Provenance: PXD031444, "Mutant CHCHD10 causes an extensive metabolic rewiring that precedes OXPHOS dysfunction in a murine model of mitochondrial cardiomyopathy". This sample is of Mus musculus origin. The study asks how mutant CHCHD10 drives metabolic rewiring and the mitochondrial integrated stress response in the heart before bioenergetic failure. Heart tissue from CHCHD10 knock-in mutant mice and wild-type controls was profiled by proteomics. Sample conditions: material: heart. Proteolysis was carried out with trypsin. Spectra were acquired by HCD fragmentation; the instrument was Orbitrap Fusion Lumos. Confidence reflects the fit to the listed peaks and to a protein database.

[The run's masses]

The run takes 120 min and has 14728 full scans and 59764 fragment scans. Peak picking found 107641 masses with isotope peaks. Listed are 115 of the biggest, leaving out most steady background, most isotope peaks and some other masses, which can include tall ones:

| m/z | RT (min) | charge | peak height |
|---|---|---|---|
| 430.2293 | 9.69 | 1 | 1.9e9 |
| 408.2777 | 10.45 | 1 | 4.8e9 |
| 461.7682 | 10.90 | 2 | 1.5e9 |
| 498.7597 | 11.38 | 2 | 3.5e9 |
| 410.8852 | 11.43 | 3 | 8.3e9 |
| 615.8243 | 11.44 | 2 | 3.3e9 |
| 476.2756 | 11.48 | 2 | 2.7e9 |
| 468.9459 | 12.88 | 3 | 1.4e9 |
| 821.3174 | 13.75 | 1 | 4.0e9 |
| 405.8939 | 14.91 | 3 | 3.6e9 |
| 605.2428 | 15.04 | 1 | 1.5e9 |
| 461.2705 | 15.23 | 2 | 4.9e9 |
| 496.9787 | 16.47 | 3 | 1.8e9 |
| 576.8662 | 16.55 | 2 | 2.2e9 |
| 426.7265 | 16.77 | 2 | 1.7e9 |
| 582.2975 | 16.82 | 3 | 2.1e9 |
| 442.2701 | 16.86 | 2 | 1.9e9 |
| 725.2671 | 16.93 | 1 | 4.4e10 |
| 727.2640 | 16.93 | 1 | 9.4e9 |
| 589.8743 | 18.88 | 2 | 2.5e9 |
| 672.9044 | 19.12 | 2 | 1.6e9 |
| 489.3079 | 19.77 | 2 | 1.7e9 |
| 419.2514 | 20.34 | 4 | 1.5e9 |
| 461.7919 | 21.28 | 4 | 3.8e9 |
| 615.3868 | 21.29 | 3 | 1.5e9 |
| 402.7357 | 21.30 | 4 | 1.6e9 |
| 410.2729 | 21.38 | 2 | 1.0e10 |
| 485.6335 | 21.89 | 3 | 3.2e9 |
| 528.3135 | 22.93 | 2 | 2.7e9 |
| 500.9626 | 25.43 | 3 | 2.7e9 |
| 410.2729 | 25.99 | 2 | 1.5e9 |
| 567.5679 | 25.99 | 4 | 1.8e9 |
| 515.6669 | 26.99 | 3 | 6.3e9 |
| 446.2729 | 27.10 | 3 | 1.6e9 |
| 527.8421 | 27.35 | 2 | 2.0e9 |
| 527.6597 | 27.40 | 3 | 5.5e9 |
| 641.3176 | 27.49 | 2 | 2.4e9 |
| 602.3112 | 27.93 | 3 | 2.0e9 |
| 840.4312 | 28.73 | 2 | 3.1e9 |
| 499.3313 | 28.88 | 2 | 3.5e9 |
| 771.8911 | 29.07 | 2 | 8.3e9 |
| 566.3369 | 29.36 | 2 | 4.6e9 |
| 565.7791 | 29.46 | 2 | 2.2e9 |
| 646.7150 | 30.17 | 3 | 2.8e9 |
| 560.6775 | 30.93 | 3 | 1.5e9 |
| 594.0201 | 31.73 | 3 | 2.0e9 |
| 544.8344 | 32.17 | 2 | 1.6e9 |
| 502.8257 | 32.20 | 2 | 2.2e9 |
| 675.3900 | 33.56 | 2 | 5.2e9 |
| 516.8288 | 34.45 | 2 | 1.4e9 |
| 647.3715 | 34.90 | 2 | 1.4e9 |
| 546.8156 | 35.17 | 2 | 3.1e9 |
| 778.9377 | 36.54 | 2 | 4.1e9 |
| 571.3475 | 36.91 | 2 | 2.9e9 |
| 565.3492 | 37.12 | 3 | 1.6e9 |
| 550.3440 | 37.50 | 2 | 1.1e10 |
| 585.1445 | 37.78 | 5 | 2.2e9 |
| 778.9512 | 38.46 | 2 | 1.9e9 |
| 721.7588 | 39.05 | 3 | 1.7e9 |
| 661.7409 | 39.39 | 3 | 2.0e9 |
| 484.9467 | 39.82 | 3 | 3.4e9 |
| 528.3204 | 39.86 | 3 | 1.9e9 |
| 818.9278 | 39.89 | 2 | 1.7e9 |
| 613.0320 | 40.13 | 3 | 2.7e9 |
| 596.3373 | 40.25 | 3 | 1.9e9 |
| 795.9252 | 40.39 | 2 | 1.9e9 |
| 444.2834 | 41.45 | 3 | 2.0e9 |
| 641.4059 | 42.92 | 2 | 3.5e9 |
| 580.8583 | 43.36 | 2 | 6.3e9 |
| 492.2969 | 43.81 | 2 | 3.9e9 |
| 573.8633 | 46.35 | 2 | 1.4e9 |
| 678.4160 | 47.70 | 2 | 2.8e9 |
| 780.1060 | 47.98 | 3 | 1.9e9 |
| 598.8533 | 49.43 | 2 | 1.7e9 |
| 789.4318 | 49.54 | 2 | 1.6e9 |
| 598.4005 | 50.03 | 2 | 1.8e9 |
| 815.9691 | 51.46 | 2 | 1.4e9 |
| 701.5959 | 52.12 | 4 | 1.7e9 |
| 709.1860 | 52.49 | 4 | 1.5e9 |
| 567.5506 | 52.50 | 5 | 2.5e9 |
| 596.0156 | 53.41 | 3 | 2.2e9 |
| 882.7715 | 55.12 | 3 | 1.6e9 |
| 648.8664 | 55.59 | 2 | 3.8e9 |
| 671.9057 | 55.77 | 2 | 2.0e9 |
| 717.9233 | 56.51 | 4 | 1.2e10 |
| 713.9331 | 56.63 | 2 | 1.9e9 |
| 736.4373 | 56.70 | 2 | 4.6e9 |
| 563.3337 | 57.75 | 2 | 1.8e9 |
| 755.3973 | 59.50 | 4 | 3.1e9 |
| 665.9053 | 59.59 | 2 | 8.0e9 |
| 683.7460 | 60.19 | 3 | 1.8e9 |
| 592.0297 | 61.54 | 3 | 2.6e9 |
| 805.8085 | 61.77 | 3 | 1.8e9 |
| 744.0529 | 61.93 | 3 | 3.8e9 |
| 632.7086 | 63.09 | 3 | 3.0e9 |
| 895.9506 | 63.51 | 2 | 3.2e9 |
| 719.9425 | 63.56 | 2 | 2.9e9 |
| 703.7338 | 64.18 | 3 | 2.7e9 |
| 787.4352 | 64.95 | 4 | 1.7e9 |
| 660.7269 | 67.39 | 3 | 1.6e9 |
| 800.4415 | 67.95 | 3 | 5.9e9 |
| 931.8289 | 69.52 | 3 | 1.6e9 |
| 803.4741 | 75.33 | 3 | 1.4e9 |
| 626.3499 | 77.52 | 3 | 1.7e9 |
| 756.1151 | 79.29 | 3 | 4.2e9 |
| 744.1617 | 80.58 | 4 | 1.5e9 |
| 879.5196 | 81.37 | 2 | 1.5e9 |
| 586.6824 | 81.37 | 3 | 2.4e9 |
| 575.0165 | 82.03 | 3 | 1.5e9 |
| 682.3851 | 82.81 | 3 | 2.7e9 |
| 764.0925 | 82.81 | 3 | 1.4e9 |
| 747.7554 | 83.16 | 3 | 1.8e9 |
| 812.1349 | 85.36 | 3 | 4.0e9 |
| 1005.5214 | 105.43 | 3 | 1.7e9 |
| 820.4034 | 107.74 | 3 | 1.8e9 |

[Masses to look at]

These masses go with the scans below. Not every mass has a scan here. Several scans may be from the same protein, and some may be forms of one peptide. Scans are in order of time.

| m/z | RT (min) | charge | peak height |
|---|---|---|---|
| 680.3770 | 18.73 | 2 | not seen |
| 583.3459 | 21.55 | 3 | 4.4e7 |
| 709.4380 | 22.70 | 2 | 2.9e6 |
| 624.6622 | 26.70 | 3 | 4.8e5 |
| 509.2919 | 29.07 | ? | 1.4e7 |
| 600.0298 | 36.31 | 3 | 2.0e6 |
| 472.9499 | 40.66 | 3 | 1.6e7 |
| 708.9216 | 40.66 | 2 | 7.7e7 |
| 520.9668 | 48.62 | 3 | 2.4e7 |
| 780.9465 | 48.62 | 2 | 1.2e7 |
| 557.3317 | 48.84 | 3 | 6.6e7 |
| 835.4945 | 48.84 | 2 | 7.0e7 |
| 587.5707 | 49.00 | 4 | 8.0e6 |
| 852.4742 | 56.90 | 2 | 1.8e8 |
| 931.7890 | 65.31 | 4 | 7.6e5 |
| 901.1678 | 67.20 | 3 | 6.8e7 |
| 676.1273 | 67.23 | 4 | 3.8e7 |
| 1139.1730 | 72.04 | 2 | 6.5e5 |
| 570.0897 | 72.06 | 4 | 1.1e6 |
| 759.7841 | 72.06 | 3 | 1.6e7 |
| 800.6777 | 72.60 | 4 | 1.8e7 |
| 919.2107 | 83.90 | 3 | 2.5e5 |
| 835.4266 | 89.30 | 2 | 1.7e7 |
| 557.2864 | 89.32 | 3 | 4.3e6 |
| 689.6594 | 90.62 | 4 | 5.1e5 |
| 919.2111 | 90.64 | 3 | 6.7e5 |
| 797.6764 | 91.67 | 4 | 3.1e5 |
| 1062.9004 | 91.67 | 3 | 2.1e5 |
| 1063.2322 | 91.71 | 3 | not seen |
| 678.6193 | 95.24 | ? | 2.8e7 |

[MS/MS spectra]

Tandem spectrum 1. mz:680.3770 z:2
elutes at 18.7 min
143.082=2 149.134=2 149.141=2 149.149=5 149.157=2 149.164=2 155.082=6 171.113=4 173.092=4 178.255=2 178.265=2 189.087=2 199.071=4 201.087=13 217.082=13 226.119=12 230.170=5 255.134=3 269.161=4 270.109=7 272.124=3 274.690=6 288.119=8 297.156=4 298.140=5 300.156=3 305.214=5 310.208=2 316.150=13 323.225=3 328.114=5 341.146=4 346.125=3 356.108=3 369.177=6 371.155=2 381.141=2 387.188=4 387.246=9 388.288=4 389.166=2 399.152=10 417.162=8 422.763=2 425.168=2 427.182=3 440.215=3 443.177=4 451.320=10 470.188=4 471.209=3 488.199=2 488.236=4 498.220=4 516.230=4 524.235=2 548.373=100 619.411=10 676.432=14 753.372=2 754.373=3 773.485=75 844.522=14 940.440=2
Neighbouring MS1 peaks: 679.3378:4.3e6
What it could be: {"AESEVAPGAPK(tmtpro)": 0.99}
Source protein: a variant or close relative of Myosin-binding protein C, cardiac-type (Mybpc3, O70468)
Marked peaks:
ion	m/z
y2	548.373
y5	773.485
y4	676.432
y6	844.522
b2	201.087
SEV internal	316.150
ES internal	217.082
APG internal	226.119
b4-H2O	399.152
y3	619.411
y1	451.320
y5 2+	387.246
b3	288.119
b4	417.162
b3-H2O	270.109
PG internal	155.082
tag ion	305.214
SEV-H2O internal	298.140
ESE-H2O internal	328.114
ES-H2O internal	199.071
APGA internal	297.156
a5	488.236
b5-H2O	498.220
b5	516.230
SEVA internal	387.188
VA internal	171.113
a2	173.092
EVA internal	300.156
ESE internal	346.125
a4	389.166
y6 2+	422.763
ES-CO internal	189.087

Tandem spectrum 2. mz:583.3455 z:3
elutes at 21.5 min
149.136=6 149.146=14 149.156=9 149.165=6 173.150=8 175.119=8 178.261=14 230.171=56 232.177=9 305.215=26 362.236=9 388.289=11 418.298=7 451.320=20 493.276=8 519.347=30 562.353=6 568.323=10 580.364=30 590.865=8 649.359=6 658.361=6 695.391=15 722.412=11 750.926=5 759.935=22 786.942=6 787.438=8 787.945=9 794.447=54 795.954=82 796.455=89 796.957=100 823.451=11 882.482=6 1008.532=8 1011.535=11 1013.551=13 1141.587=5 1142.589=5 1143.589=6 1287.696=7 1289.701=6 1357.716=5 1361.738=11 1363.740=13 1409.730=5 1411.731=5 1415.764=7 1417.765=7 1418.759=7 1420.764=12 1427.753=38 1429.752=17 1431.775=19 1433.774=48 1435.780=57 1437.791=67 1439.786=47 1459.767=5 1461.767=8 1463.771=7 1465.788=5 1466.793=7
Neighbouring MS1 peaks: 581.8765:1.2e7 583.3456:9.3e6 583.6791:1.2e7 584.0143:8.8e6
What it could be: {"(tmtpro)-GMK(tmtpro)QDEK(tmtpro)": 0.90}
Source protein: Myosin-binding protein C, cardiac-type (Mybpc3, O70468)
Marked peaks:
ion	m/z
y2	580.364
tag ion	305.215
y1	451.320
y3	695.391
y4	823.451
b1	362.236
b2	493.276
b6 2+	649.359
y2-H2O	562.353

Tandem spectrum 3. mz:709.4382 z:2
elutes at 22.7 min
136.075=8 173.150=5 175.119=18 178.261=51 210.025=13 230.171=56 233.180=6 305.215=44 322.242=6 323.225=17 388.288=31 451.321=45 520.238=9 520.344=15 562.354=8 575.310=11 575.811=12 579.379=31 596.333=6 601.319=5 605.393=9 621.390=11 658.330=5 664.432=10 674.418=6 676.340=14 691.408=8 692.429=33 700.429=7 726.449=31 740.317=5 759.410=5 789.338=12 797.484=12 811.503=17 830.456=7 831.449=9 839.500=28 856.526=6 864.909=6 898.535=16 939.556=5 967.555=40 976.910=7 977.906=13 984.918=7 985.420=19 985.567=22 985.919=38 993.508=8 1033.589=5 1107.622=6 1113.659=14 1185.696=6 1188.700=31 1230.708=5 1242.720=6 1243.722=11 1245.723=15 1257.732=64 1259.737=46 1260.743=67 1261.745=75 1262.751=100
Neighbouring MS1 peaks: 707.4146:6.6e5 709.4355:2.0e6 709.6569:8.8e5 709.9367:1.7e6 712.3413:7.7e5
What it could be: {"K(tmtpro)STAFQK(tmtpro)": 0.60, "(tmtpro)-KSTAFQK(tmtpro)": 0.30}
Source protein: Myosin-binding protein C, cardiac-type (Mybpc3, O70468)
Marked peaks under the best match:
ion	m/z
y1	451.321
tag ion	305.215
b6	967.555
b4	692.429
y2	579.379
y3	726.449
b5	839.500
y6	985.567
a5	811.503
y5	898.535
b2	520.344
y4	797.484
b3	621.390
a4	664.432
y2-NH3	562.354
prec-H2O 2+	700.429
b4-H2O	674.418
a6	939.556

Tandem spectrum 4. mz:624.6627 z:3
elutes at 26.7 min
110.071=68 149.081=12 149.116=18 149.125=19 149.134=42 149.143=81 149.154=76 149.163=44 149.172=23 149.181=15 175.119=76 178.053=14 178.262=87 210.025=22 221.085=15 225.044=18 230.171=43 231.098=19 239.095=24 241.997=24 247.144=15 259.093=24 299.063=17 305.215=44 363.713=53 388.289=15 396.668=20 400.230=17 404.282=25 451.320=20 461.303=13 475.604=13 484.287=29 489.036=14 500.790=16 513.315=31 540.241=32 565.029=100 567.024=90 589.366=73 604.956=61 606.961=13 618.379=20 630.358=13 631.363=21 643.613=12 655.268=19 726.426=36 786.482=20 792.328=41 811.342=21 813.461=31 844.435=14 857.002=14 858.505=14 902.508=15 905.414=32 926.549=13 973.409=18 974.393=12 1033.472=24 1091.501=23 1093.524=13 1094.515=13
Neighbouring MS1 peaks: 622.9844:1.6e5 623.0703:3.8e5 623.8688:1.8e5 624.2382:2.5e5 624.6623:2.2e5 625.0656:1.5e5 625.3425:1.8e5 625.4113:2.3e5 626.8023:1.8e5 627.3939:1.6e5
What it could be: {"(tmtpro)-VGQHLQLHDSYDR": 0.99}
Source protein: Myosin-binding protein C, cardiac-type (Mybpc3, O70468)
Marked peaks:
ion	m/z
y1	175.119
b3	589.366
Imm-H	110.071
b4 2+	363.713
tag ion	305.215
y6	792.328
b4	726.426
y7	905.414
y4	540.241
b6 2+	484.287
b1	404.282
y8	1033.472
y6 2+	396.668
y5	655.268
b2	461.303

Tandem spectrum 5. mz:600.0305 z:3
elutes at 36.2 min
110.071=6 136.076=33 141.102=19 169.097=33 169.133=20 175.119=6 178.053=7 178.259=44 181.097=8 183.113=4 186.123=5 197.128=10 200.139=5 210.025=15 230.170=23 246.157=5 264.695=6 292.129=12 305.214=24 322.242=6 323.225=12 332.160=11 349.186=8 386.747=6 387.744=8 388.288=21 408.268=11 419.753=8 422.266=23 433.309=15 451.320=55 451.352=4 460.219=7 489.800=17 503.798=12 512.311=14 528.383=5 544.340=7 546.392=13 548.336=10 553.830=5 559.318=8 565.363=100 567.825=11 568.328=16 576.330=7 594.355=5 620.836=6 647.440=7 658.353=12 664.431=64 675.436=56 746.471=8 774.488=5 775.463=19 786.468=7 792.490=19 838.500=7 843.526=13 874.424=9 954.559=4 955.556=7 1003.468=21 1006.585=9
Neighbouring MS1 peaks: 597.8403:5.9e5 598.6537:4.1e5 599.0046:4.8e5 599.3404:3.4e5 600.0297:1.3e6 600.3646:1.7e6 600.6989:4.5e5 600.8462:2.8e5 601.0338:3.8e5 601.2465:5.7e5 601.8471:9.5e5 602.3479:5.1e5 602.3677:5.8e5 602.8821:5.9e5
What it could be: {"(tmtpro)-KLEPAYQVNK(tmtpro)": 0.50, "K(tmtpro)LEPAYQVNK(tmtpro)": 0.45}
Source protein: Myosin-binding protein C, cardiac-type (Mybpc3, O70468)
Marked peaks under the best match:
ion	m/z
y2	565.363
y3	664.431
b3	675.436
y1	451.320
Imm-Y	136.076
PA internal	169.097
tag ion	305.214
b5 2+	422.266
y4-NH3	775.463
y4	792.490
PA-CO internal	141.102
b1	433.309
b2	546.392
b5	843.526
YQ internal	292.129
b6 2+	503.798
b7 2+	567.825
PAY internal	332.160
y2-NH3	548.336
b6	1006.585
b7-NH3 2+	559.318
PAYQ internal	460.219
y5	955.556
a3	647.440
b4 2+	386.747
b2-H2O 2+	264.695
b2-H2O	528.383
prec-NH3 3+	594.355

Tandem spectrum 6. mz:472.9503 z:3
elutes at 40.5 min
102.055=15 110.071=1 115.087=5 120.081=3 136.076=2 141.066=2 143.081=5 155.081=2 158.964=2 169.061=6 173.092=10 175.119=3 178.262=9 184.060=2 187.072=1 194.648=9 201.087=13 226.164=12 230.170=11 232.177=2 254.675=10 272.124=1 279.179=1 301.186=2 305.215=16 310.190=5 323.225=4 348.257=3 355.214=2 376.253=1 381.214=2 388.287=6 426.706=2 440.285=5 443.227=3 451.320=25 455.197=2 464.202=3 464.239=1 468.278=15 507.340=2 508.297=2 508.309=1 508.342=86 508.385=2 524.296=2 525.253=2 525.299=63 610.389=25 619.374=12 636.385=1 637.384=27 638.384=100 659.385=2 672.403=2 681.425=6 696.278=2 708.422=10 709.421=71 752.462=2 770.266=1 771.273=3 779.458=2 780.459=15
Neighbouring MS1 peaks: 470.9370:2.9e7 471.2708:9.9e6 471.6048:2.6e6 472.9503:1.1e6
What it could be: {"(tmtpro)-YGLAAEGK(tmtpro)": 0.99}
Source protein: Myosin-binding protein C, cardiac-type (Mybpc3, O70468)
Marked peaks:
ion	m/z
b3	638.384
y2	508.342
b4	709.421
b2	525.299
y3	637.384
a3	610.389
y1	451.320
tag ion	305.215
Imm-E	102.055
b1	468.278
b5	780.459
AE internal	201.087
y1 2+	226.164
y3-H2O	619.374
y2 2+	254.675
AE-CO internal	173.092
y4	708.422
a4	681.425
EG-H2O internal	169.061
AA internal	143.081
AA-CO internal	115.087
y3-H2O 2+	310.190
a1	440.285
a5	752.462
y5	779.458
Imm-Y	136.076
EG internal	187.072
AAE internal	272.124

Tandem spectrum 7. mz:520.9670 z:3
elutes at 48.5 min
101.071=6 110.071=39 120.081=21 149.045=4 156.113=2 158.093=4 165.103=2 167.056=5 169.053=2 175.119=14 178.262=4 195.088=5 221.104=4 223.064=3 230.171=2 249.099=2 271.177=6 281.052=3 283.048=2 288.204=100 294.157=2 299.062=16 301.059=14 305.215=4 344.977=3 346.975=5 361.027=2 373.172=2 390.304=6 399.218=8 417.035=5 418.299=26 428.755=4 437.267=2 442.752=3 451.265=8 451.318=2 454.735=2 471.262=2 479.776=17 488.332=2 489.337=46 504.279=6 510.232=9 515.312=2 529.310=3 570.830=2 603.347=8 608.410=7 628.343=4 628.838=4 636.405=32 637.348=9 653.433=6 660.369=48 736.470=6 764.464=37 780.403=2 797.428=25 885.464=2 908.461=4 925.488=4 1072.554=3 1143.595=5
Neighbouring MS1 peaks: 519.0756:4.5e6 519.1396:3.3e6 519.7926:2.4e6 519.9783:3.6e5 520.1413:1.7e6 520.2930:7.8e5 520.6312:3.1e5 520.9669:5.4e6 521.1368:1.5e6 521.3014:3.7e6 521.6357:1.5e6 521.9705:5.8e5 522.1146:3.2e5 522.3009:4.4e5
What it could be: {"(tmtpro)-IAFQHGVTDLR": 0.99}
Source protein: a variant or close relative of Myosin-binding protein C, cardiac-type (Mybpc3, O70468)
Marked peaks:
ion	m/z
y2	288.204
y6	660.369
b2	489.337
Imm-H	110.071
b4	764.464
b3	636.405
b1	418.299
y7	797.428
Imm-F	120.081
b6 2+	479.776
y1	175.119
b9 2+	637.348
b5 2+	451.265
y7 2+	399.218
y5	603.347
a3	608.410
Imm-Q	101.071
a4	736.470
y4	504.279
a1	390.304
y2-NH3	271.177
y10	1143.595
HG internal	195.088
y8-NH3	908.461
y1-NH3	158.093
b9-NH3 2+	628.838
y8	925.488
b9-H2O 2+	628.343
tag ion	305.215
y9	1072.554
b7 2+	529.310
b5-NH3 2+	442.752
b6-NH3 2+	471.262
HGV internal	294.157
b8-H2O 2+	570.830
GVTD internal	373.172
y8-NH3 2+	454.735
y7-NH3	780.403

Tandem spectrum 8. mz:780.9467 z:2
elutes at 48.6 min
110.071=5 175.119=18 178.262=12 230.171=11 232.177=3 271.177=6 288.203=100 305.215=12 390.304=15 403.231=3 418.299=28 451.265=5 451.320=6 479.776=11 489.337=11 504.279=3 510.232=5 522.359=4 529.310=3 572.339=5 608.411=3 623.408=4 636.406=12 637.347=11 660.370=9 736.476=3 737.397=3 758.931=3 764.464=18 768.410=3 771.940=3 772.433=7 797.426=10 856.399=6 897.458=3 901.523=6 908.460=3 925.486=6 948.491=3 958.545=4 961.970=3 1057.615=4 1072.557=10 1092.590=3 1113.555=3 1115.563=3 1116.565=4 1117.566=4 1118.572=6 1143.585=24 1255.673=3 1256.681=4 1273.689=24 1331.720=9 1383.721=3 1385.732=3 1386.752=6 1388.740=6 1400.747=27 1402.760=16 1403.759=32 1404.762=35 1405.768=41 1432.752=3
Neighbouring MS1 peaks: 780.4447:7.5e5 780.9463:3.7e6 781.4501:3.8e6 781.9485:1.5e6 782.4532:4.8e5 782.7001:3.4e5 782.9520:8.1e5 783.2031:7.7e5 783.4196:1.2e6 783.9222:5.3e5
The same neutral mass as scan 7, in a different charge state and at about the same time. Recurring here: scan 7's y1, y2, y4, y6, y7, y8, y9 and y10.
What it could be: {"(tmtpro)-IAFQHGVTDLR": 0.99}
Source protein: a variant or close relative of Myosin-binding protein C, cardiac-type (Mybpc3, O70468)
Marked peaks:
ion	m/z
y2	288.203
b1	418.299
y10	1143.585
b9	1273.689
y1	175.119
b4	764.464
a1	390.304
b3	636.406
tag ion	305.215
b9 2+	637.347
b2	489.337
b6 2+	479.776
y7	797.426
y9	1072.557
y6	660.370
prec-NH3 2+	772.433
y8	925.486
b5	901.523
y2-NH3	271.177
Imm-H	110.071
b5 2+	451.265
b6	958.545
b7	1057.615
b7 2+	529.310
a3	608.411
y4	504.279
prec-H2O 2+	771.940
y3	403.231
y8-NH3	908.460
b9-H2O	1255.673

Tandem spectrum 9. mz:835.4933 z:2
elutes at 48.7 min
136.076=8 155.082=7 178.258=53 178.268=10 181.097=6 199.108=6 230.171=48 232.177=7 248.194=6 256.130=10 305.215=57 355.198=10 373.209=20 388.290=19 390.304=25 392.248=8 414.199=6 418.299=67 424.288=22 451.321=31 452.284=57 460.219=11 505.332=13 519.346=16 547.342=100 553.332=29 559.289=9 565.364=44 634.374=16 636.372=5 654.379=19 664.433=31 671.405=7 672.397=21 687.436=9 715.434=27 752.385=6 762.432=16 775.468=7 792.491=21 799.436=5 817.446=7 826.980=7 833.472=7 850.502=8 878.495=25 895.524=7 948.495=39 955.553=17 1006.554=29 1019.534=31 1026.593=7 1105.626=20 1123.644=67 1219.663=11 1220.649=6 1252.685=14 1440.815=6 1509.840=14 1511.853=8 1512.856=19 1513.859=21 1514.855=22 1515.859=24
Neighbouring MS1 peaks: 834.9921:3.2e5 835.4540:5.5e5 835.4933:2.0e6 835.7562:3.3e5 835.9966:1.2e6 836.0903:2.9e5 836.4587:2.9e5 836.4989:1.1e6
What it could be: {"(tmtpro)-LEPAYQVNK(tmtpro)": 0.99}
Source protein: Myosin-binding protein C, cardiac-type (Mybpc3, O70468)
Marked peaks:
ion	m/z
b2	547.342
y7	1123.644
b1	418.299
tag ion	305.215
y2	565.364
y3	664.433
y1	451.321
b6	1006.554
b4	715.434
b5	878.495
a1	390.304
y4	792.491
b7	1105.626
y5	955.553
a2	519.346
y8	1252.685
PAYQ internal	460.219
b8	1219.663
a4	687.436
PAYQV internal	559.289
Imm-Y	136.076
a5	850.502
y6	1026.593
y4-NH3	775.468
prec-NH3 2+	826.980
Apparently also in the isolation window: (tmtpro)-SLEQADAPTSQAGGVEAQSPGTV, charge 3, m/z 835.42; its peaks: y4 373.209, b2 505.332, b3 634.374, b4 762.432, b5 833.472, b6 948.495, b7 1019.534

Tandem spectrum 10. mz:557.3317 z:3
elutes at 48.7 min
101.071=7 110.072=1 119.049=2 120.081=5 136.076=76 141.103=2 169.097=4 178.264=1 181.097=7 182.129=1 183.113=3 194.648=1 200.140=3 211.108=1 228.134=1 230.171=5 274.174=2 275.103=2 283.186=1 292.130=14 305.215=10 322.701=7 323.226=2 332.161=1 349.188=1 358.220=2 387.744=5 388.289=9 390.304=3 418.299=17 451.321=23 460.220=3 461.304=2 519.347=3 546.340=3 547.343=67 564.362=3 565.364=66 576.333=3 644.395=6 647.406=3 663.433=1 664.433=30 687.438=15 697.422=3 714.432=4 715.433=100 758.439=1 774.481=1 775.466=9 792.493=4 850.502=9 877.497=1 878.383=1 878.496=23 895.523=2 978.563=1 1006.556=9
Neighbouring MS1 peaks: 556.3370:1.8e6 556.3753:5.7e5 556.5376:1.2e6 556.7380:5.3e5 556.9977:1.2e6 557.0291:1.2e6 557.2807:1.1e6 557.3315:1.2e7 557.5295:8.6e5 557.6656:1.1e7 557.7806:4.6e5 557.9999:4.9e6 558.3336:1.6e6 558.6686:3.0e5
Same neutral mass as scan 9, at another charge and at about the same time. Shared peaks include that scan's b2, b4, b5, b6, y1, y2, y3 and y4.
What it could be: {"(tmtpro)-LEPAYQVNK(tmtpro)": 0.99}
Source protein: Myosin-binding protein C, cardiac-type (Mybpc3, O70468)
Marked peaks:
ion	m/z
b4	715.433
Imm-Y	136.076
b2	547.343
y2	565.364
y3	664.433
y1	451.321
b5	878.496
b1	418.299
a4	687.438
YQ internal	292.130
tag ion	305.215
y4-NH3	775.466
b6	1006.556
a5	850.502
Imm-Q	101.071
b3	644.395
y4	792.493
PA internal	169.097
a2	519.347
QV-CO internal	200.140
b4-H2O	697.422
PAYQ internal	460.220
a1	390.304
y3-NH3	647.406
PA-CO internal	141.103
PAY internal	332.161
y2 2+	283.186
QV internal	228.134
a6	978.563
y4-H2O	774.481

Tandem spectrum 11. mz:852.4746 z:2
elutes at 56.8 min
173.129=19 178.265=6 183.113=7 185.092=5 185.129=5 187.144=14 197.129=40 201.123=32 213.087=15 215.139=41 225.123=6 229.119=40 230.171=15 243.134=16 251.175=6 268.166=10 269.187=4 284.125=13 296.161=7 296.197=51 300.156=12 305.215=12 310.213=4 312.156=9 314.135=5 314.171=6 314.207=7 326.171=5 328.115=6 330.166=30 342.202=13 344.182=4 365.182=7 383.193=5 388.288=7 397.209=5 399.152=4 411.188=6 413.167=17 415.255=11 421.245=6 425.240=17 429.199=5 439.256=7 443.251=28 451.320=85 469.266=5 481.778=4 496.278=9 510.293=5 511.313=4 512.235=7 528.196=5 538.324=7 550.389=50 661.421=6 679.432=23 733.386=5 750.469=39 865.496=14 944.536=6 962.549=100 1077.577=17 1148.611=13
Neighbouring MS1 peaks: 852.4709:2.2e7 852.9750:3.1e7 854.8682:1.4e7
What it could be: {"LTVELADPDAEVK(tmtpro)": 0.99}
Source protein: Myosin-binding protein C, cardiac-type (Mybpc3, O70468)
Marked peaks:
ion	m/z
y6	962.549
y1	451.320
b3-H2O	296.197
y2	550.389
b2	215.139
b2-H2O	197.129
VE internal	229.119
y4	750.469
TV internal	201.123
TVE internal	330.166
b4	443.251
y3	679.432
TV-CO internal	173.129
b4-H2O	425.240
PDAE internal	413.167
y7	1077.577
EL internal	243.134
DP internal	213.087
a2	187.144
y5	865.496
VEL internal	342.202
y8	1148.611
ADP internal	284.125
LAD internal	300.156
tag ion	305.215
a4	415.255
TVE-H2O internal	312.156
ELA-H2O internal	296.161
b3	314.207
PDAEV internal	512.235
TV-H2O internal	183.113
b5-H2O	538.324
DPD internal	328.115
EL-H2O internal	225.123
y3-H2O	661.421
y6-H2O	944.536
ELA internal	314.171
LA internal	185.129
LADP internal	397.209
ELAD internal	429.199
DP-CO internal	185.092
ADPD internal	399.152
y6 2+	481.778

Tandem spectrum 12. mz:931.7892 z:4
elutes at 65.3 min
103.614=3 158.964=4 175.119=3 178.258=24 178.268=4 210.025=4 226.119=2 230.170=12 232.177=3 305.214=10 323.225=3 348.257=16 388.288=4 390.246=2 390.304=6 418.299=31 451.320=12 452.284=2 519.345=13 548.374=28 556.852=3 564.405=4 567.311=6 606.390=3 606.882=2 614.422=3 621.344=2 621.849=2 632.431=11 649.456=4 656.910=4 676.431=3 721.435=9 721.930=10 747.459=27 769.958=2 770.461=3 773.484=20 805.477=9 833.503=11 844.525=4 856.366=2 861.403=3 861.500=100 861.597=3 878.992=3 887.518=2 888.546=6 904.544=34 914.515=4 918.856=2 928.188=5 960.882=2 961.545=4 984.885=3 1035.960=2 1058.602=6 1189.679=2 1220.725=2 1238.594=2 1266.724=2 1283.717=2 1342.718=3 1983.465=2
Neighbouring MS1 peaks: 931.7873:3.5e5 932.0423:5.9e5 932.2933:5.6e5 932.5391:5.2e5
Relative to scan 1, this peptide measures about 2364.39 Da heavier. Recurring here: that scan's y1, y2, y4, y5 and y6.
What it could be: {"(tmtpro)-FDLK(tmtpro)VTEPAPPEK(tmtpro)AESEVAPGAPK(tmtpro)": 0.99}
Source protein: a variant or close relative of Myosin-binding protein C, cardiac-type (Mybpc3, O70468)
Marked peaks:
ion	m/z
y2	548.374
y5	773.484
y1	451.320
b7 2+ 13C	721.930
tag ion	305.214
b9 2+	805.477
b7 2+	721.435
b2	567.311
y6	844.525
b6 2+	656.910
b5 2+	606.390
y4	676.431
y11-NH3	1342.718
b8 2+ 13C	770.461
b4 2+	556.852
APG internal	226.119
b8 2+	769.958
b18 3+	960.882
y12-H2O 2+	887.518
b1	452.284

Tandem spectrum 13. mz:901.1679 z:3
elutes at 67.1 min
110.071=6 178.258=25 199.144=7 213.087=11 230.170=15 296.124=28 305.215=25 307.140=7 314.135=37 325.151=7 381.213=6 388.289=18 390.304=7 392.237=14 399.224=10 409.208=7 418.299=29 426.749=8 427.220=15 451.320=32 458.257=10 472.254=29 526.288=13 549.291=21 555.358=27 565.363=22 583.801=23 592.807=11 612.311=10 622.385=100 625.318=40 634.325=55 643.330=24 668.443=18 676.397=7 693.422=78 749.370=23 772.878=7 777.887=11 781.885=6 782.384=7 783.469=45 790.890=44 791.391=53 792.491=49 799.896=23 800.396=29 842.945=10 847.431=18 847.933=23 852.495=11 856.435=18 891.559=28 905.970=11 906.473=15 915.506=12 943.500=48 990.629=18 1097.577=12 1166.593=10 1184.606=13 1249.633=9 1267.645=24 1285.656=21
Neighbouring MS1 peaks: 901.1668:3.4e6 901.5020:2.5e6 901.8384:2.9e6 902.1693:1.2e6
What it could be: {"(tmtpro)-IHLDC(cam)PGSTPDTIVVVAGNK(tmtpro)": 0.99}
Source protein: a variant or close relative of Myosin-binding protein C, cardiac-type (Mybpc3, O70468)
Marked peaks:
ion	m/z
y3	622.385
y4	693.422
b9-H2O 2+	634.325
b12-H2O 2+ 13C	791.391
y5	792.491
b5	943.500
b4	783.469
b12-H2O 2+	790.890
TPD internal	314.135
y1	451.320
b5 2+	472.254
b1	418.299
b12 2+ 13C	800.396
y6	891.559
TPD-H2O internal	296.124
b2	555.358
tag ion	305.215
b9 2+	643.330
b9-H2O	1267.645
b13-H2O 2+ 13C	847.933
b8-H2O 2+	583.801
b11 2+	749.370
b12 2+	799.896
y2	565.363
b7 2+	549.291
b9	1285.656
b13-H2O 2+	847.431
b3	668.443
y7	990.629
b13 2+	856.435
b14 2+ 13C	906.473
PDTI internal	427.220
b4 2+	392.237
PDTIV internal	526.288
b8	1184.606
b7	1097.577
a5	915.506
PD internal	213.087
b8 2+	592.807
b14 2+	905.970
b8-H2O	1166.593
a1	390.304
y4-NH3	676.397
VV internal	199.144
Imm-H	110.071

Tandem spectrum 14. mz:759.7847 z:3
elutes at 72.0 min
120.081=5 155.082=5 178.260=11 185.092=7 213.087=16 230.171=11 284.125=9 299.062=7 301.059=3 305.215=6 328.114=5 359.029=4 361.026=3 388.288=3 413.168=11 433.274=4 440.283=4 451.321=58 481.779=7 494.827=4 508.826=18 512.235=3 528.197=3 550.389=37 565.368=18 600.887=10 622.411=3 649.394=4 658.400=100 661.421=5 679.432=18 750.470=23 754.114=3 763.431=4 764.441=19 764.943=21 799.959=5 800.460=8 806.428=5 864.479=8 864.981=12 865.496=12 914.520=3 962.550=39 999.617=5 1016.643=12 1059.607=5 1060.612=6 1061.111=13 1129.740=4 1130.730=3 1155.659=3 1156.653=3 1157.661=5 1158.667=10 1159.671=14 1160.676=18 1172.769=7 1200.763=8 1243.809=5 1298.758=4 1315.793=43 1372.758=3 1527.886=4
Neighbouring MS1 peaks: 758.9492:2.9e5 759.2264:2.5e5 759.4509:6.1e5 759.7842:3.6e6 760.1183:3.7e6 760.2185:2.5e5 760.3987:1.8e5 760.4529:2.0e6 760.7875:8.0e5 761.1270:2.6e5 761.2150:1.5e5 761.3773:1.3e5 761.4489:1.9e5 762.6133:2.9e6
Compared with scan 11, this peptide measures about 573.40 Da heavier. Shared peaks include scan 11's y1, y2, y3, y4, y5, y6 and y6 2+. Moved by the same mass: that scan's b4 to 1016.643 (b6 here).
What it could be: {"(tmtpro)-IRLTVELADPDAEVK(tmtpro)": 0.99}
Source protein: Myosin-binding protein C, cardiac-type (Mybpc3, O70468)
Marked peaks:
ion	m/z
b9 2+	658.400
y1	451.321
b9	1315.793
y6	962.550
y2	550.389
y4	750.470
b11 2+ 13C	764.943
b11 2+	764.441
b7 2+	565.368
b6 2+	508.826
y3	679.432
DP internal	213.087
y5	865.496
b6	1016.643
b13 2+ 13C	864.981
PDAE internal	413.168
b8 2+	600.887
ADP internal	284.125
b12 2+ 13C	800.460
b8	1200.763
b13 2+	864.479
a8	1172.769
y6 2+	481.779
DP-CO internal	185.092
tag ion	305.215
y3-H2O	661.421
b12 2+	799.959
b6-NH3	999.617
DPD internal	328.114
b9-H2O 2+	649.394
b11	1527.886
b9-NH3	1298.758
prec-NH3 3+	754.114
PDAEV internal	512.235

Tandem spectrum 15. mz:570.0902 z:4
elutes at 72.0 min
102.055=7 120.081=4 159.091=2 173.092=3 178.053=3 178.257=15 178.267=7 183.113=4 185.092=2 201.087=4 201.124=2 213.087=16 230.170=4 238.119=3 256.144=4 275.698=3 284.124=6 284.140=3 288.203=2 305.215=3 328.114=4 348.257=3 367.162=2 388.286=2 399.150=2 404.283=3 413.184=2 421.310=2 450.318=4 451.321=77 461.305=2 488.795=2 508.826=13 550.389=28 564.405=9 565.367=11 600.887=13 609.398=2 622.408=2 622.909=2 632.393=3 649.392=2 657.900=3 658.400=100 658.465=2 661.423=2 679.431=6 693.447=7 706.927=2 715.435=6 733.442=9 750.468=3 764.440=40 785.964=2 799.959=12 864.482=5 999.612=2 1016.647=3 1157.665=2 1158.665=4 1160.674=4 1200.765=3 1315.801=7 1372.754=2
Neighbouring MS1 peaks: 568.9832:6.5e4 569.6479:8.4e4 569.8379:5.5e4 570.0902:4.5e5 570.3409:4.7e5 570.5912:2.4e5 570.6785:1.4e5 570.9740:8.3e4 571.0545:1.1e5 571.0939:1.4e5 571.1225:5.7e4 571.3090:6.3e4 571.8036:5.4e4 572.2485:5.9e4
The same neutral mass as scan 14, at another charge and at about the same time. Recurring here: scan 14's b9 2+, b11 2+, b12 2+, b13 2+, y1, y2, y3 and y4.
What it could be: {"(tmtpro)-IRLTVELADPDAEVK(tmtpro)": 0.99}
Source protein: Myosin-binding protein C, cardiac-type (Mybpc3, O70468)
Marked peaks:
ion	m/z
b9 2+	658.400
y1	451.321
b11 2+	764.440
y2	550.389
DP internal	213.087
b6 2+	508.826
b8 2+	600.887
b12 2+	799.959
b7 2+	565.367
y4-NH3	733.442
Imm-E	102.055
b9	1315.801
y3	679.431
ADP internal	284.124
b13 2+	864.482
AE internal	201.087
TV-H2O internal	183.113
DPD internal	328.114
b8	1200.765
tag ion	305.215
y2 2+	275.698
AE-CO internal	173.092
y4	750.468
b6	1016.647
b9-H2O 2+	649.392
TV internal	201.124
y3-H2O	661.423
ADPD internal	399.150
b6-NH3	999.612
b10 2+	706.927
DP-CO internal	185.092

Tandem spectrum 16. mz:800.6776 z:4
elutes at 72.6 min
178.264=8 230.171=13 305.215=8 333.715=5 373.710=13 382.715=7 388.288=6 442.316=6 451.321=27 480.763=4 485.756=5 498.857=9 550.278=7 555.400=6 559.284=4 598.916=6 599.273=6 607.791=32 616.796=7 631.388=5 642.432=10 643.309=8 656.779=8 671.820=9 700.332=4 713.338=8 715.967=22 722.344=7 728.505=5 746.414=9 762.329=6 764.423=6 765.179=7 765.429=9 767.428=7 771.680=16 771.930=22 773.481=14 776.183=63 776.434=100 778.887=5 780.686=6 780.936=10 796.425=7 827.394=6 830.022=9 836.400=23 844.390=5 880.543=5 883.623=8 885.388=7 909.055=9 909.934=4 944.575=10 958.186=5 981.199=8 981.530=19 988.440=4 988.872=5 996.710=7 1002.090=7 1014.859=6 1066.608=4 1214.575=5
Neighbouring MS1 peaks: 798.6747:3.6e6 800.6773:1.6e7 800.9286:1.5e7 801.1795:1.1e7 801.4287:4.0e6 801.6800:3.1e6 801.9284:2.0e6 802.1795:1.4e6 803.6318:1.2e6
What it could be: {"(tmtpro)-RTS(ph)DSHEDAGTLDFSSLLK(tmtpro)K(tmtpro)": 0.40, "(tmtpro)-RT(ph)SDSHEDAGTLDFSSLLK(tmtpro)K(tmtpro)": 0.35, "(tmtpro)-RTSDS(ph)HEDAGTLDFSSLLK(tmtpro)K(tmtpro)": 0.20}
Source protein: a variant or close relative of Myosin-binding protein C, cardiac-type (Mybpc3, O70468)
Marked peaks under the best match:
ion	m/z
prec-H3PO4 4+ 13C	776.434
prec-H3PO4 4+	776.183
b8-H3PO4 2+	607.791
y1	451.321
b13-H3PO4 2+	836.400
y7 2+	715.967
y8 2+	773.481
b4-H3PO4 2+	373.710
y12 2+	944.575
y6 2+	642.432
y11 2+	909.055
y9 2+	830.022
b10-H3PO4 2+	671.820
y3 2+	498.857
b4-H3PO4	746.414
tag ion	305.215
b9-H3PO4 2+	643.309
b8 2+	656.779
y2	883.623
b11-H3PO4 2+	722.344
y3	996.710
b7-H3PO4 2+	550.278
b13 2+	885.388
y13 2+	1002.090
prec-NH3 4+	796.425
y5 2+	598.916
y2 2+	442.316
y4 2+	555.400
b11-H2O 2+	762.329
b12-H3PO4 2+	778.887
b3-H3PO4	631.388
b6-H3PO4 2+	485.756
b4	844.390
b8-H3PO4	1214.575
y10 2+	880.543
y14 2+	1066.608
b14-H3PO4 2+	909.934

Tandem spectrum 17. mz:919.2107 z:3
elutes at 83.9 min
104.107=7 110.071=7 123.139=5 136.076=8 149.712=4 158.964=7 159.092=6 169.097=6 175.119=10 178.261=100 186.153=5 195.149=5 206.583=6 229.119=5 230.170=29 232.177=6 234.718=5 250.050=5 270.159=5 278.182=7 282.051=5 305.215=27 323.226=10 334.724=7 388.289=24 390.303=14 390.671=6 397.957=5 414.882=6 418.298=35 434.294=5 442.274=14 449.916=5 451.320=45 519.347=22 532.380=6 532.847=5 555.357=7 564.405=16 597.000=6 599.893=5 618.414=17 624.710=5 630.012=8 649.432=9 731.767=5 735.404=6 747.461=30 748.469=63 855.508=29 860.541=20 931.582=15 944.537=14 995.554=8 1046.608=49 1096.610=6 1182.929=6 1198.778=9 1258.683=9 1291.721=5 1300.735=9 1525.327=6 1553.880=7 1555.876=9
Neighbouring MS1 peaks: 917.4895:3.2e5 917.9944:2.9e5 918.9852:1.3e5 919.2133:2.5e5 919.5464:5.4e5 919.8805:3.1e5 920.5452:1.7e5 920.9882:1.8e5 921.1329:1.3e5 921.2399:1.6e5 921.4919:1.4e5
What it could be: {"(tmtpro)-LTVELADPDAEVK(tmtpro)W(ox)LK(tmtpro)": 0.90}
Source protein: Myosin-binding protein C, cardiac-type (Mybpc3, O70468)
Marked peaks:
ion	m/z
y3-H2O	748.469
b7	1046.608
y1	451.320
b1	418.298
b4	747.461
y9 2+	855.508
tag ion	305.215
b2	519.347
b5	860.541
b3	618.414
y2	564.405
b6	931.582
a1	390.303
PDAEVK(tmtpro) internal	944.537
y4	1198.778
y5 2+	649.432
b9	1258.683
b14 2+	1096.610
Imm-W	159.092
VK(tmtpro) internal	532.380
y4 2+	599.893
y1-NH3	434.294
VE internal	229.119

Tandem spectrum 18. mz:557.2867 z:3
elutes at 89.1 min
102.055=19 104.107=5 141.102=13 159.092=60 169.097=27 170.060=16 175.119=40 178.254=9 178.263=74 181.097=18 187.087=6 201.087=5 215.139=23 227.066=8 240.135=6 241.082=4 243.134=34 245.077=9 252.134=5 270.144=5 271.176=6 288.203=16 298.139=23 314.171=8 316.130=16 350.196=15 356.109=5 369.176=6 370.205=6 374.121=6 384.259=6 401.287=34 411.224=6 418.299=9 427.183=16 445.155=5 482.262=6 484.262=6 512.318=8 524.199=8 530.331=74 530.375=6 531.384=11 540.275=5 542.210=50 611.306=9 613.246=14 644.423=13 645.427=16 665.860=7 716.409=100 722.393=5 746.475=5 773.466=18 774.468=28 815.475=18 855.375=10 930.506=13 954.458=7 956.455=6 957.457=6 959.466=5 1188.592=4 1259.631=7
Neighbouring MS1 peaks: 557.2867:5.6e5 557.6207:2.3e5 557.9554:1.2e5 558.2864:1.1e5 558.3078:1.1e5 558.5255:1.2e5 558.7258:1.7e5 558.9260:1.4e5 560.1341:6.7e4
What it could be: {"LEAPAEEDVWEILR": 0.99}
Source protein: Myosin-binding protein C, cardiac-type (Mybpc3, O70468)
Marked peaks:
ion	m/z
y5	716.409
y4	530.331
Imm-W	159.092
PAEED internal	542.210
y1	175.119
y3	401.287
b2	243.134
AP internal	169.097
a2	215.139
EAP internal	298.139
Imm-E	102.055
y6	815.475
PAEE internal	427.183
WE internal	316.130
y2	288.203
y5-NH3 2+	350.196
y7	930.506
AP-CO internal	141.102
b8	855.375
ED internal	245.077
b6	611.306
b3	314.171
y4-H2O	512.318
ED-H2O internal	227.066
y10	1259.631
b5	482.262
APA internal	240.135
y2-NH3	271.176
EED internal	374.121
EAPA internal	369.176
b4	411.224
y3-NH3	384.259
AEED internal	445.155
EA internal	201.087
EED-H2O internal	356.109
y9	1188.592

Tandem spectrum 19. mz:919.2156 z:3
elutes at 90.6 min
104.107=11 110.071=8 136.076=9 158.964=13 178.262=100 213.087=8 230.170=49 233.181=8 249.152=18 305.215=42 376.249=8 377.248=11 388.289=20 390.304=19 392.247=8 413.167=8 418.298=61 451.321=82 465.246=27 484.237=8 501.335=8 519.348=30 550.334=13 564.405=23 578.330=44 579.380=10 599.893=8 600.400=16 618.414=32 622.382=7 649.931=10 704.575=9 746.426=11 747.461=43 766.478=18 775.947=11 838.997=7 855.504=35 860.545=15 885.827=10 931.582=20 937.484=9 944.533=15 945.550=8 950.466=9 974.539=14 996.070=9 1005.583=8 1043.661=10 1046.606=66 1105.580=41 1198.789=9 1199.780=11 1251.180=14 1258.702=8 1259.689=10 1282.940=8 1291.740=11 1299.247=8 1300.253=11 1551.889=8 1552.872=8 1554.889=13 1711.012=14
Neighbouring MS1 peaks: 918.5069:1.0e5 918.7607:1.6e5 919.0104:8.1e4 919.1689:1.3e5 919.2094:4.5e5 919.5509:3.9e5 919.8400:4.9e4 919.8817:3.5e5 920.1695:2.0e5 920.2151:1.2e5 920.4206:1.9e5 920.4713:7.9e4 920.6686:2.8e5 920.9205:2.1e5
The same precursor as scan 17, but 7 min later. The peaks in common include scan 17's b6, b7, b9, y1, y2, y4, y4 2+ and y9 2+.
What it could be: {"(tmtpro)-LTVELADPDAEVK(tmtpro)W(ox)LK(tmtpro)": 0.90}
Source protein: Myosin-binding protein C, cardiac-type (Mybpc3, O70468)
Marked peaks:
ion	m/z
y1	451.321
b7	1046.606
b1	418.298
b4	747.461
tag ion	305.215
y9 2+	855.504
b3	618.414
b2	519.348
y2	564.405
b6	931.582
a1	390.304
y3	766.478
b3-H2O	600.400
b5	860.545
PDAEVK(tmtpro) internal	944.533
y14 3+	746.426
y12-H2O 2+	996.070
y4	1198.789
b9	1258.702
PDAE internal	413.167
y4 2+	599.893
DP internal	213.087
b2-H2O	501.335

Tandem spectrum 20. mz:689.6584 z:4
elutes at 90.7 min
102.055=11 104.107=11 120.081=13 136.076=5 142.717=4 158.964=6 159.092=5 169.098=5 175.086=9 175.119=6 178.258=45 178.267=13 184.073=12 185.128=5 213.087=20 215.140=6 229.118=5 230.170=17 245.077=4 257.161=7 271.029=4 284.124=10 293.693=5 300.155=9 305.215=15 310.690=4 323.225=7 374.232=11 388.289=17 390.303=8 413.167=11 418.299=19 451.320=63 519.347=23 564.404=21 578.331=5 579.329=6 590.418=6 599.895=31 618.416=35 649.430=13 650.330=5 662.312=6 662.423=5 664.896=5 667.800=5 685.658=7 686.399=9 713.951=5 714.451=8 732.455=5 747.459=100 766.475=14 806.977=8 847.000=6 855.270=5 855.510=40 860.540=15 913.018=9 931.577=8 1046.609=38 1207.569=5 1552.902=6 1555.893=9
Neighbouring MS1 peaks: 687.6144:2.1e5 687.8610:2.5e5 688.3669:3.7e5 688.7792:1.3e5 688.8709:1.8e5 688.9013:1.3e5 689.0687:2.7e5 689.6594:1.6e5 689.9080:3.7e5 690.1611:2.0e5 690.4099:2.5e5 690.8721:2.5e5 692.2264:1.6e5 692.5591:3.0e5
Same neutral mass as scan 17, in a different charge state, but 7 min later. Shared peaks include that scan's b5, b6, b7, y1, y2, y4 2+, y5 2+ and y9 2+.
What it could be: {"(tmtpro)-LTVELADPDAEVK(tmtpro)W(ox)LK(tmtpro)": 0.90}
Source protein: Myosin-binding protein C, cardiac-type (Mybpc3, O70468)
Marked peaks:
ion	m/z
b4	747.459
y1	451.320
y9 2+	855.510
b7	1046.609
b3	618.416
y4 2+	599.895
b2	519.347
y2	564.404
DP internal	213.087
b1	418.299
b5	860.540
tag ion	305.215
y3	766.475
y5 2+	649.430
Imm-E	102.055
PDAE internal	413.167
ADP internal	284.124
LAD internal	300.155
y10 2+	913.018
a1	390.303
y8 2+	806.977
b6	931.577
y6 2+ 13C	714.451
y9-NH3 2+	847.000
a3	590.418
VE internal	229.118
AEVK(tmtpro) internal	732.455
LA internal	185.128
y6 2+	713.951
Imm-W	159.092

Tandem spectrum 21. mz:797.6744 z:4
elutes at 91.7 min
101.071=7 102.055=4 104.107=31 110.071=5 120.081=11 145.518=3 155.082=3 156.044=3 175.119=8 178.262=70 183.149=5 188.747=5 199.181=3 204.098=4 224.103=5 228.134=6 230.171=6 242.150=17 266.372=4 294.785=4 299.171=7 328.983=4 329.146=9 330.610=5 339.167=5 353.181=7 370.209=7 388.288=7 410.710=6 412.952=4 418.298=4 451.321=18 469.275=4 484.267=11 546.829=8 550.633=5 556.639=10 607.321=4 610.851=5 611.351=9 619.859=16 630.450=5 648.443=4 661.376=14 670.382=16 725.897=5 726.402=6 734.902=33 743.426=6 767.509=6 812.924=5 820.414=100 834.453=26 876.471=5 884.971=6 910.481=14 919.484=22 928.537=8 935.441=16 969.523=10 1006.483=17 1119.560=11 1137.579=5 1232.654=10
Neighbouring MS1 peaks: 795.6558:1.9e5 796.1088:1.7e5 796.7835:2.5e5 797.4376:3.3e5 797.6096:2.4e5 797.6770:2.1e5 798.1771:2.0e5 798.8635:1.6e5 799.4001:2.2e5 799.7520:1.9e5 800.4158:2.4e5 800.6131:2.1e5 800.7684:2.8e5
What it could be: {"(tmtpro)-LLVHGPTSETEQATSVLLADPC(cam)FQLR selected as M+1": 0.98}
Source protein: E3 ubiquitin-protein ligase RNF123 (Rnf123, Q5XPI3)
Marked peaks:
ion	m/z
y6	820.414
b11 2+	734.902
b13 2+	834.453
b15-H2O 2+	919.484
y8	1006.483
QL internal	242.150
y7	935.441
b10 2+	670.382
b9 2+	619.859
b10-H2O 2+	661.376
y9	1119.560
Imm-F	120.081
y10	1232.654
b16-NH3 2+	969.523
EQA internal	329.146
b9-H2O 2+ 13C	611.351
y1	175.119
Imm-Q	101.071
b11-H2O 2+ 13C	726.402
b14 2+	884.971
b4	767.509
y6 2+	410.710
Imm-H	110.071
b9-H2O 2+	610.851
b3	630.450
b14-NH3 2+	876.471
b11-H2O 2+	725.897
Imm-E	102.055
b1	418.298
GP internal	155.082

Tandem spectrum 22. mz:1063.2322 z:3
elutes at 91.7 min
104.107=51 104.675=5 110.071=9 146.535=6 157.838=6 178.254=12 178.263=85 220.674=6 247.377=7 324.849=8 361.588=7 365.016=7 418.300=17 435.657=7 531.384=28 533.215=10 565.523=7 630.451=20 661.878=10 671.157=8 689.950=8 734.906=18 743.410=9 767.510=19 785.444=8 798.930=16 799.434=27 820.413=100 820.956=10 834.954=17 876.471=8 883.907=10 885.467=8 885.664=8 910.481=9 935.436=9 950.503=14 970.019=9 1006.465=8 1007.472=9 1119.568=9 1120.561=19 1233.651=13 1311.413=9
What it could be: {"(tmtpro)-LLVHGPTSETEQATSVLLADPC(cam)FQLR selected as M+1": 0.65, "(tmtpro)-LLVHGPTSETEQ(deam)ATSVLLADPC(cam)FQLR": 0.20}
Source protein: E3 ubiquitin-protein ligase RNF123 (Rnf123, Q5XPI3)
Marked peaks under the best match:
ion	m/z
y6	820.413
b2	531.384
b12 2+ 13C	799.434
b3	630.451
b4	767.510
b11 2+	734.906
b1	418.300
b12 2+	798.930
PC(cam)FQ internal	533.215
y8 13C	1007.472
y9	1119.568
y7	935.436
Imm-H	110.071
b14-NH3 2+	876.471
y8	1006.465

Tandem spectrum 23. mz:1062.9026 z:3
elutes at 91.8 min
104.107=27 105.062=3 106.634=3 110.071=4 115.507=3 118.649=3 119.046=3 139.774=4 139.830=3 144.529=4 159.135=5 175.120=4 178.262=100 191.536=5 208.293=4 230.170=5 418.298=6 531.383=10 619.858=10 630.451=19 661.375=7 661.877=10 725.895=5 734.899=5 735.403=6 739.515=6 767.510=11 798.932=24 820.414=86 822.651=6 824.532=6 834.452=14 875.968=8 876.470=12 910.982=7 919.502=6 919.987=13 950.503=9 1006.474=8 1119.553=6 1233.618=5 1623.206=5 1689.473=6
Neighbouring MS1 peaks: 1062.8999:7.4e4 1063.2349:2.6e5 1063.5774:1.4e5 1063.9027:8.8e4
What it could be: {"(tmtpro)-LLVHGPTSETEQATSVLLADPC(cam)FQLR": 0.99}
Source protein: E3 ubiquitin-protein ligase RNF123 (Rnf123, Q5XPI3)
Marked peaks:
ion	m/z
y6	820.414
b12 2+	798.932
b3	630.451
b13 2+	834.452
b14-H2O 2+ 13C	876.470
b4	767.510
b9 2+	619.858
b2	531.383
b10-H2O 2+ 13C	661.877
y8	1006.474
b14-H2O 2+	875.968
b10-H2O 2+	661.375
b11 2+ 13C	735.403
b5	824.532
a4	739.515
b1	418.298
y9	1119.553
b11 2+	734.899
b11-H2O 2+	725.895
y1	175.120
Imm-H	110.071

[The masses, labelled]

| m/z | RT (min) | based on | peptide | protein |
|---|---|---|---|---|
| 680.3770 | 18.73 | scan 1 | AESEVAPGAPK(tmtpro) | a variant or close relative of Mybpc3 |
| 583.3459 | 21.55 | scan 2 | (tmtpro)-GMK(tmtpro)QDEK(tmtpro) | Mybpc3 |
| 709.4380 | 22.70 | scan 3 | K(tmtpro)STAFQK(tmtpro) (site uncertain) | Mybpc3 |
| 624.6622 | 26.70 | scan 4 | (tmtpro)-VGQHLQLHDSYDR | Mybpc3 |
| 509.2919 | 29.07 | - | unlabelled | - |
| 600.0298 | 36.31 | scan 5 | (tmtpro)-KLEPAYQVNK(tmtpro) (site uncertain) | Mybpc3 |
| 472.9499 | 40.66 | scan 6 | (tmtpro)-YGLAAEGK(tmtpro) | Mybpc3 |
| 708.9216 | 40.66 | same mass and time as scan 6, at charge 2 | (tmtpro)-YGLAAEGK(tmtpro) | Mybpc3 |
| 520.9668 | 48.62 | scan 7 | (tmtpro)-IAFQHGVTDLR | a variant or close relative of Mybpc3 |
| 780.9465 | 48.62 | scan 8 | (tmtpro)-IAFQHGVTDLR | a variant or close relative of Mybpc3 |
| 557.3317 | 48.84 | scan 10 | (tmtpro)-LEPAYQVNK(tmtpro) | Mybpc3 |
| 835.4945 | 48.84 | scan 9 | (tmtpro)-LEPAYQVNK(tmtpro) | Mybpc3 |
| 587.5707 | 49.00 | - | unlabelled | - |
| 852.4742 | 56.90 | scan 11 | LTVELADPDAEVK(tmtpro) | Mybpc3 |
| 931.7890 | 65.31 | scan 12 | (tmtpro)-FDLK(tmtpro)VTEPAPPEK(tmtpro)AESEVAPGAPK(tmtpro) | a variant or close relative of Mybpc3 |
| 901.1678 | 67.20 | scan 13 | (tmtpro)-IHLDC(cam)PGSTPDTIVVVAGNK(tmtpro) | a variant or close relative of Mybpc3 |
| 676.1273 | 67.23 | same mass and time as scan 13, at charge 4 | (tmtpro)-IHLDC(cam)PGSTPDTIVVVAGNK(tmtpro) | a variant or close relative of Mybpc3 |
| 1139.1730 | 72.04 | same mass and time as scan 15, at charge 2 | (tmtpro)-IRLTVELADPDAEVK(tmtpro) | Mybpc3 |
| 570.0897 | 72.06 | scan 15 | (tmtpro)-IRLTVELADPDAEVK(tmtpro) | Mybpc3 |
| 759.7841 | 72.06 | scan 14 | (tmtpro)-IRLTVELADPDAEVK(tmtpro) | Mybpc3 |
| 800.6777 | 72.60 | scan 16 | (tmtpro)-RTS(ph)DSHEDAGTLDFSSLLK(tmtpro)K(tmtpro) (site uncertain) | a variant or close relative of Mybpc3 |
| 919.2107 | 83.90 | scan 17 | (tmtpro)-LTVELADPDAEVK(tmtpro)W(ox)LK(tmtpro) | Mybpc3 |
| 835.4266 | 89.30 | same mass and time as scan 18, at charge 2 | LEAPAEEDVWEILR | Mybpc3 |
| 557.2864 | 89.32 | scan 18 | LEAPAEEDVWEILR | Mybpc3 |
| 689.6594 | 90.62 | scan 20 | (tmtpro)-LTVELADPDAEVK(tmtpro)W(ox)LK(tmtpro) | Mybpc3 |
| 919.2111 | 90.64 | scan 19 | (tmtpro)-LTVELADPDAEVK(tmtpro)W(ox)LK(tmtpro) | Mybpc3 |
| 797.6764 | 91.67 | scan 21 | (tmtpro)-LLVHGPTSETEQATSVLLADPC(cam)FQLR selected as M+1 | Rnf123 |
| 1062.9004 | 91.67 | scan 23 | (tmtpro)-LLVHGPTSETEQATSVLLADPC(cam)FQLR | Rnf123 |
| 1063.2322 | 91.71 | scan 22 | (tmtpro)-LLVHGPTSETEQATSVLLADPC(cam)FQLR selected as M+1 (uncertain) | Rnf123 |
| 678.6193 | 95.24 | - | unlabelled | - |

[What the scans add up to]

- Scans 1, 2, 3, 4, 5, 6, 7, 8, 9, 10, 11, 12, 13, 14, 15, 16, 17, 18, 19 and 20: 15 peptides of Myosin-binding protein C, cardiac-type (Mybpc3, O70468) or of its close relatives.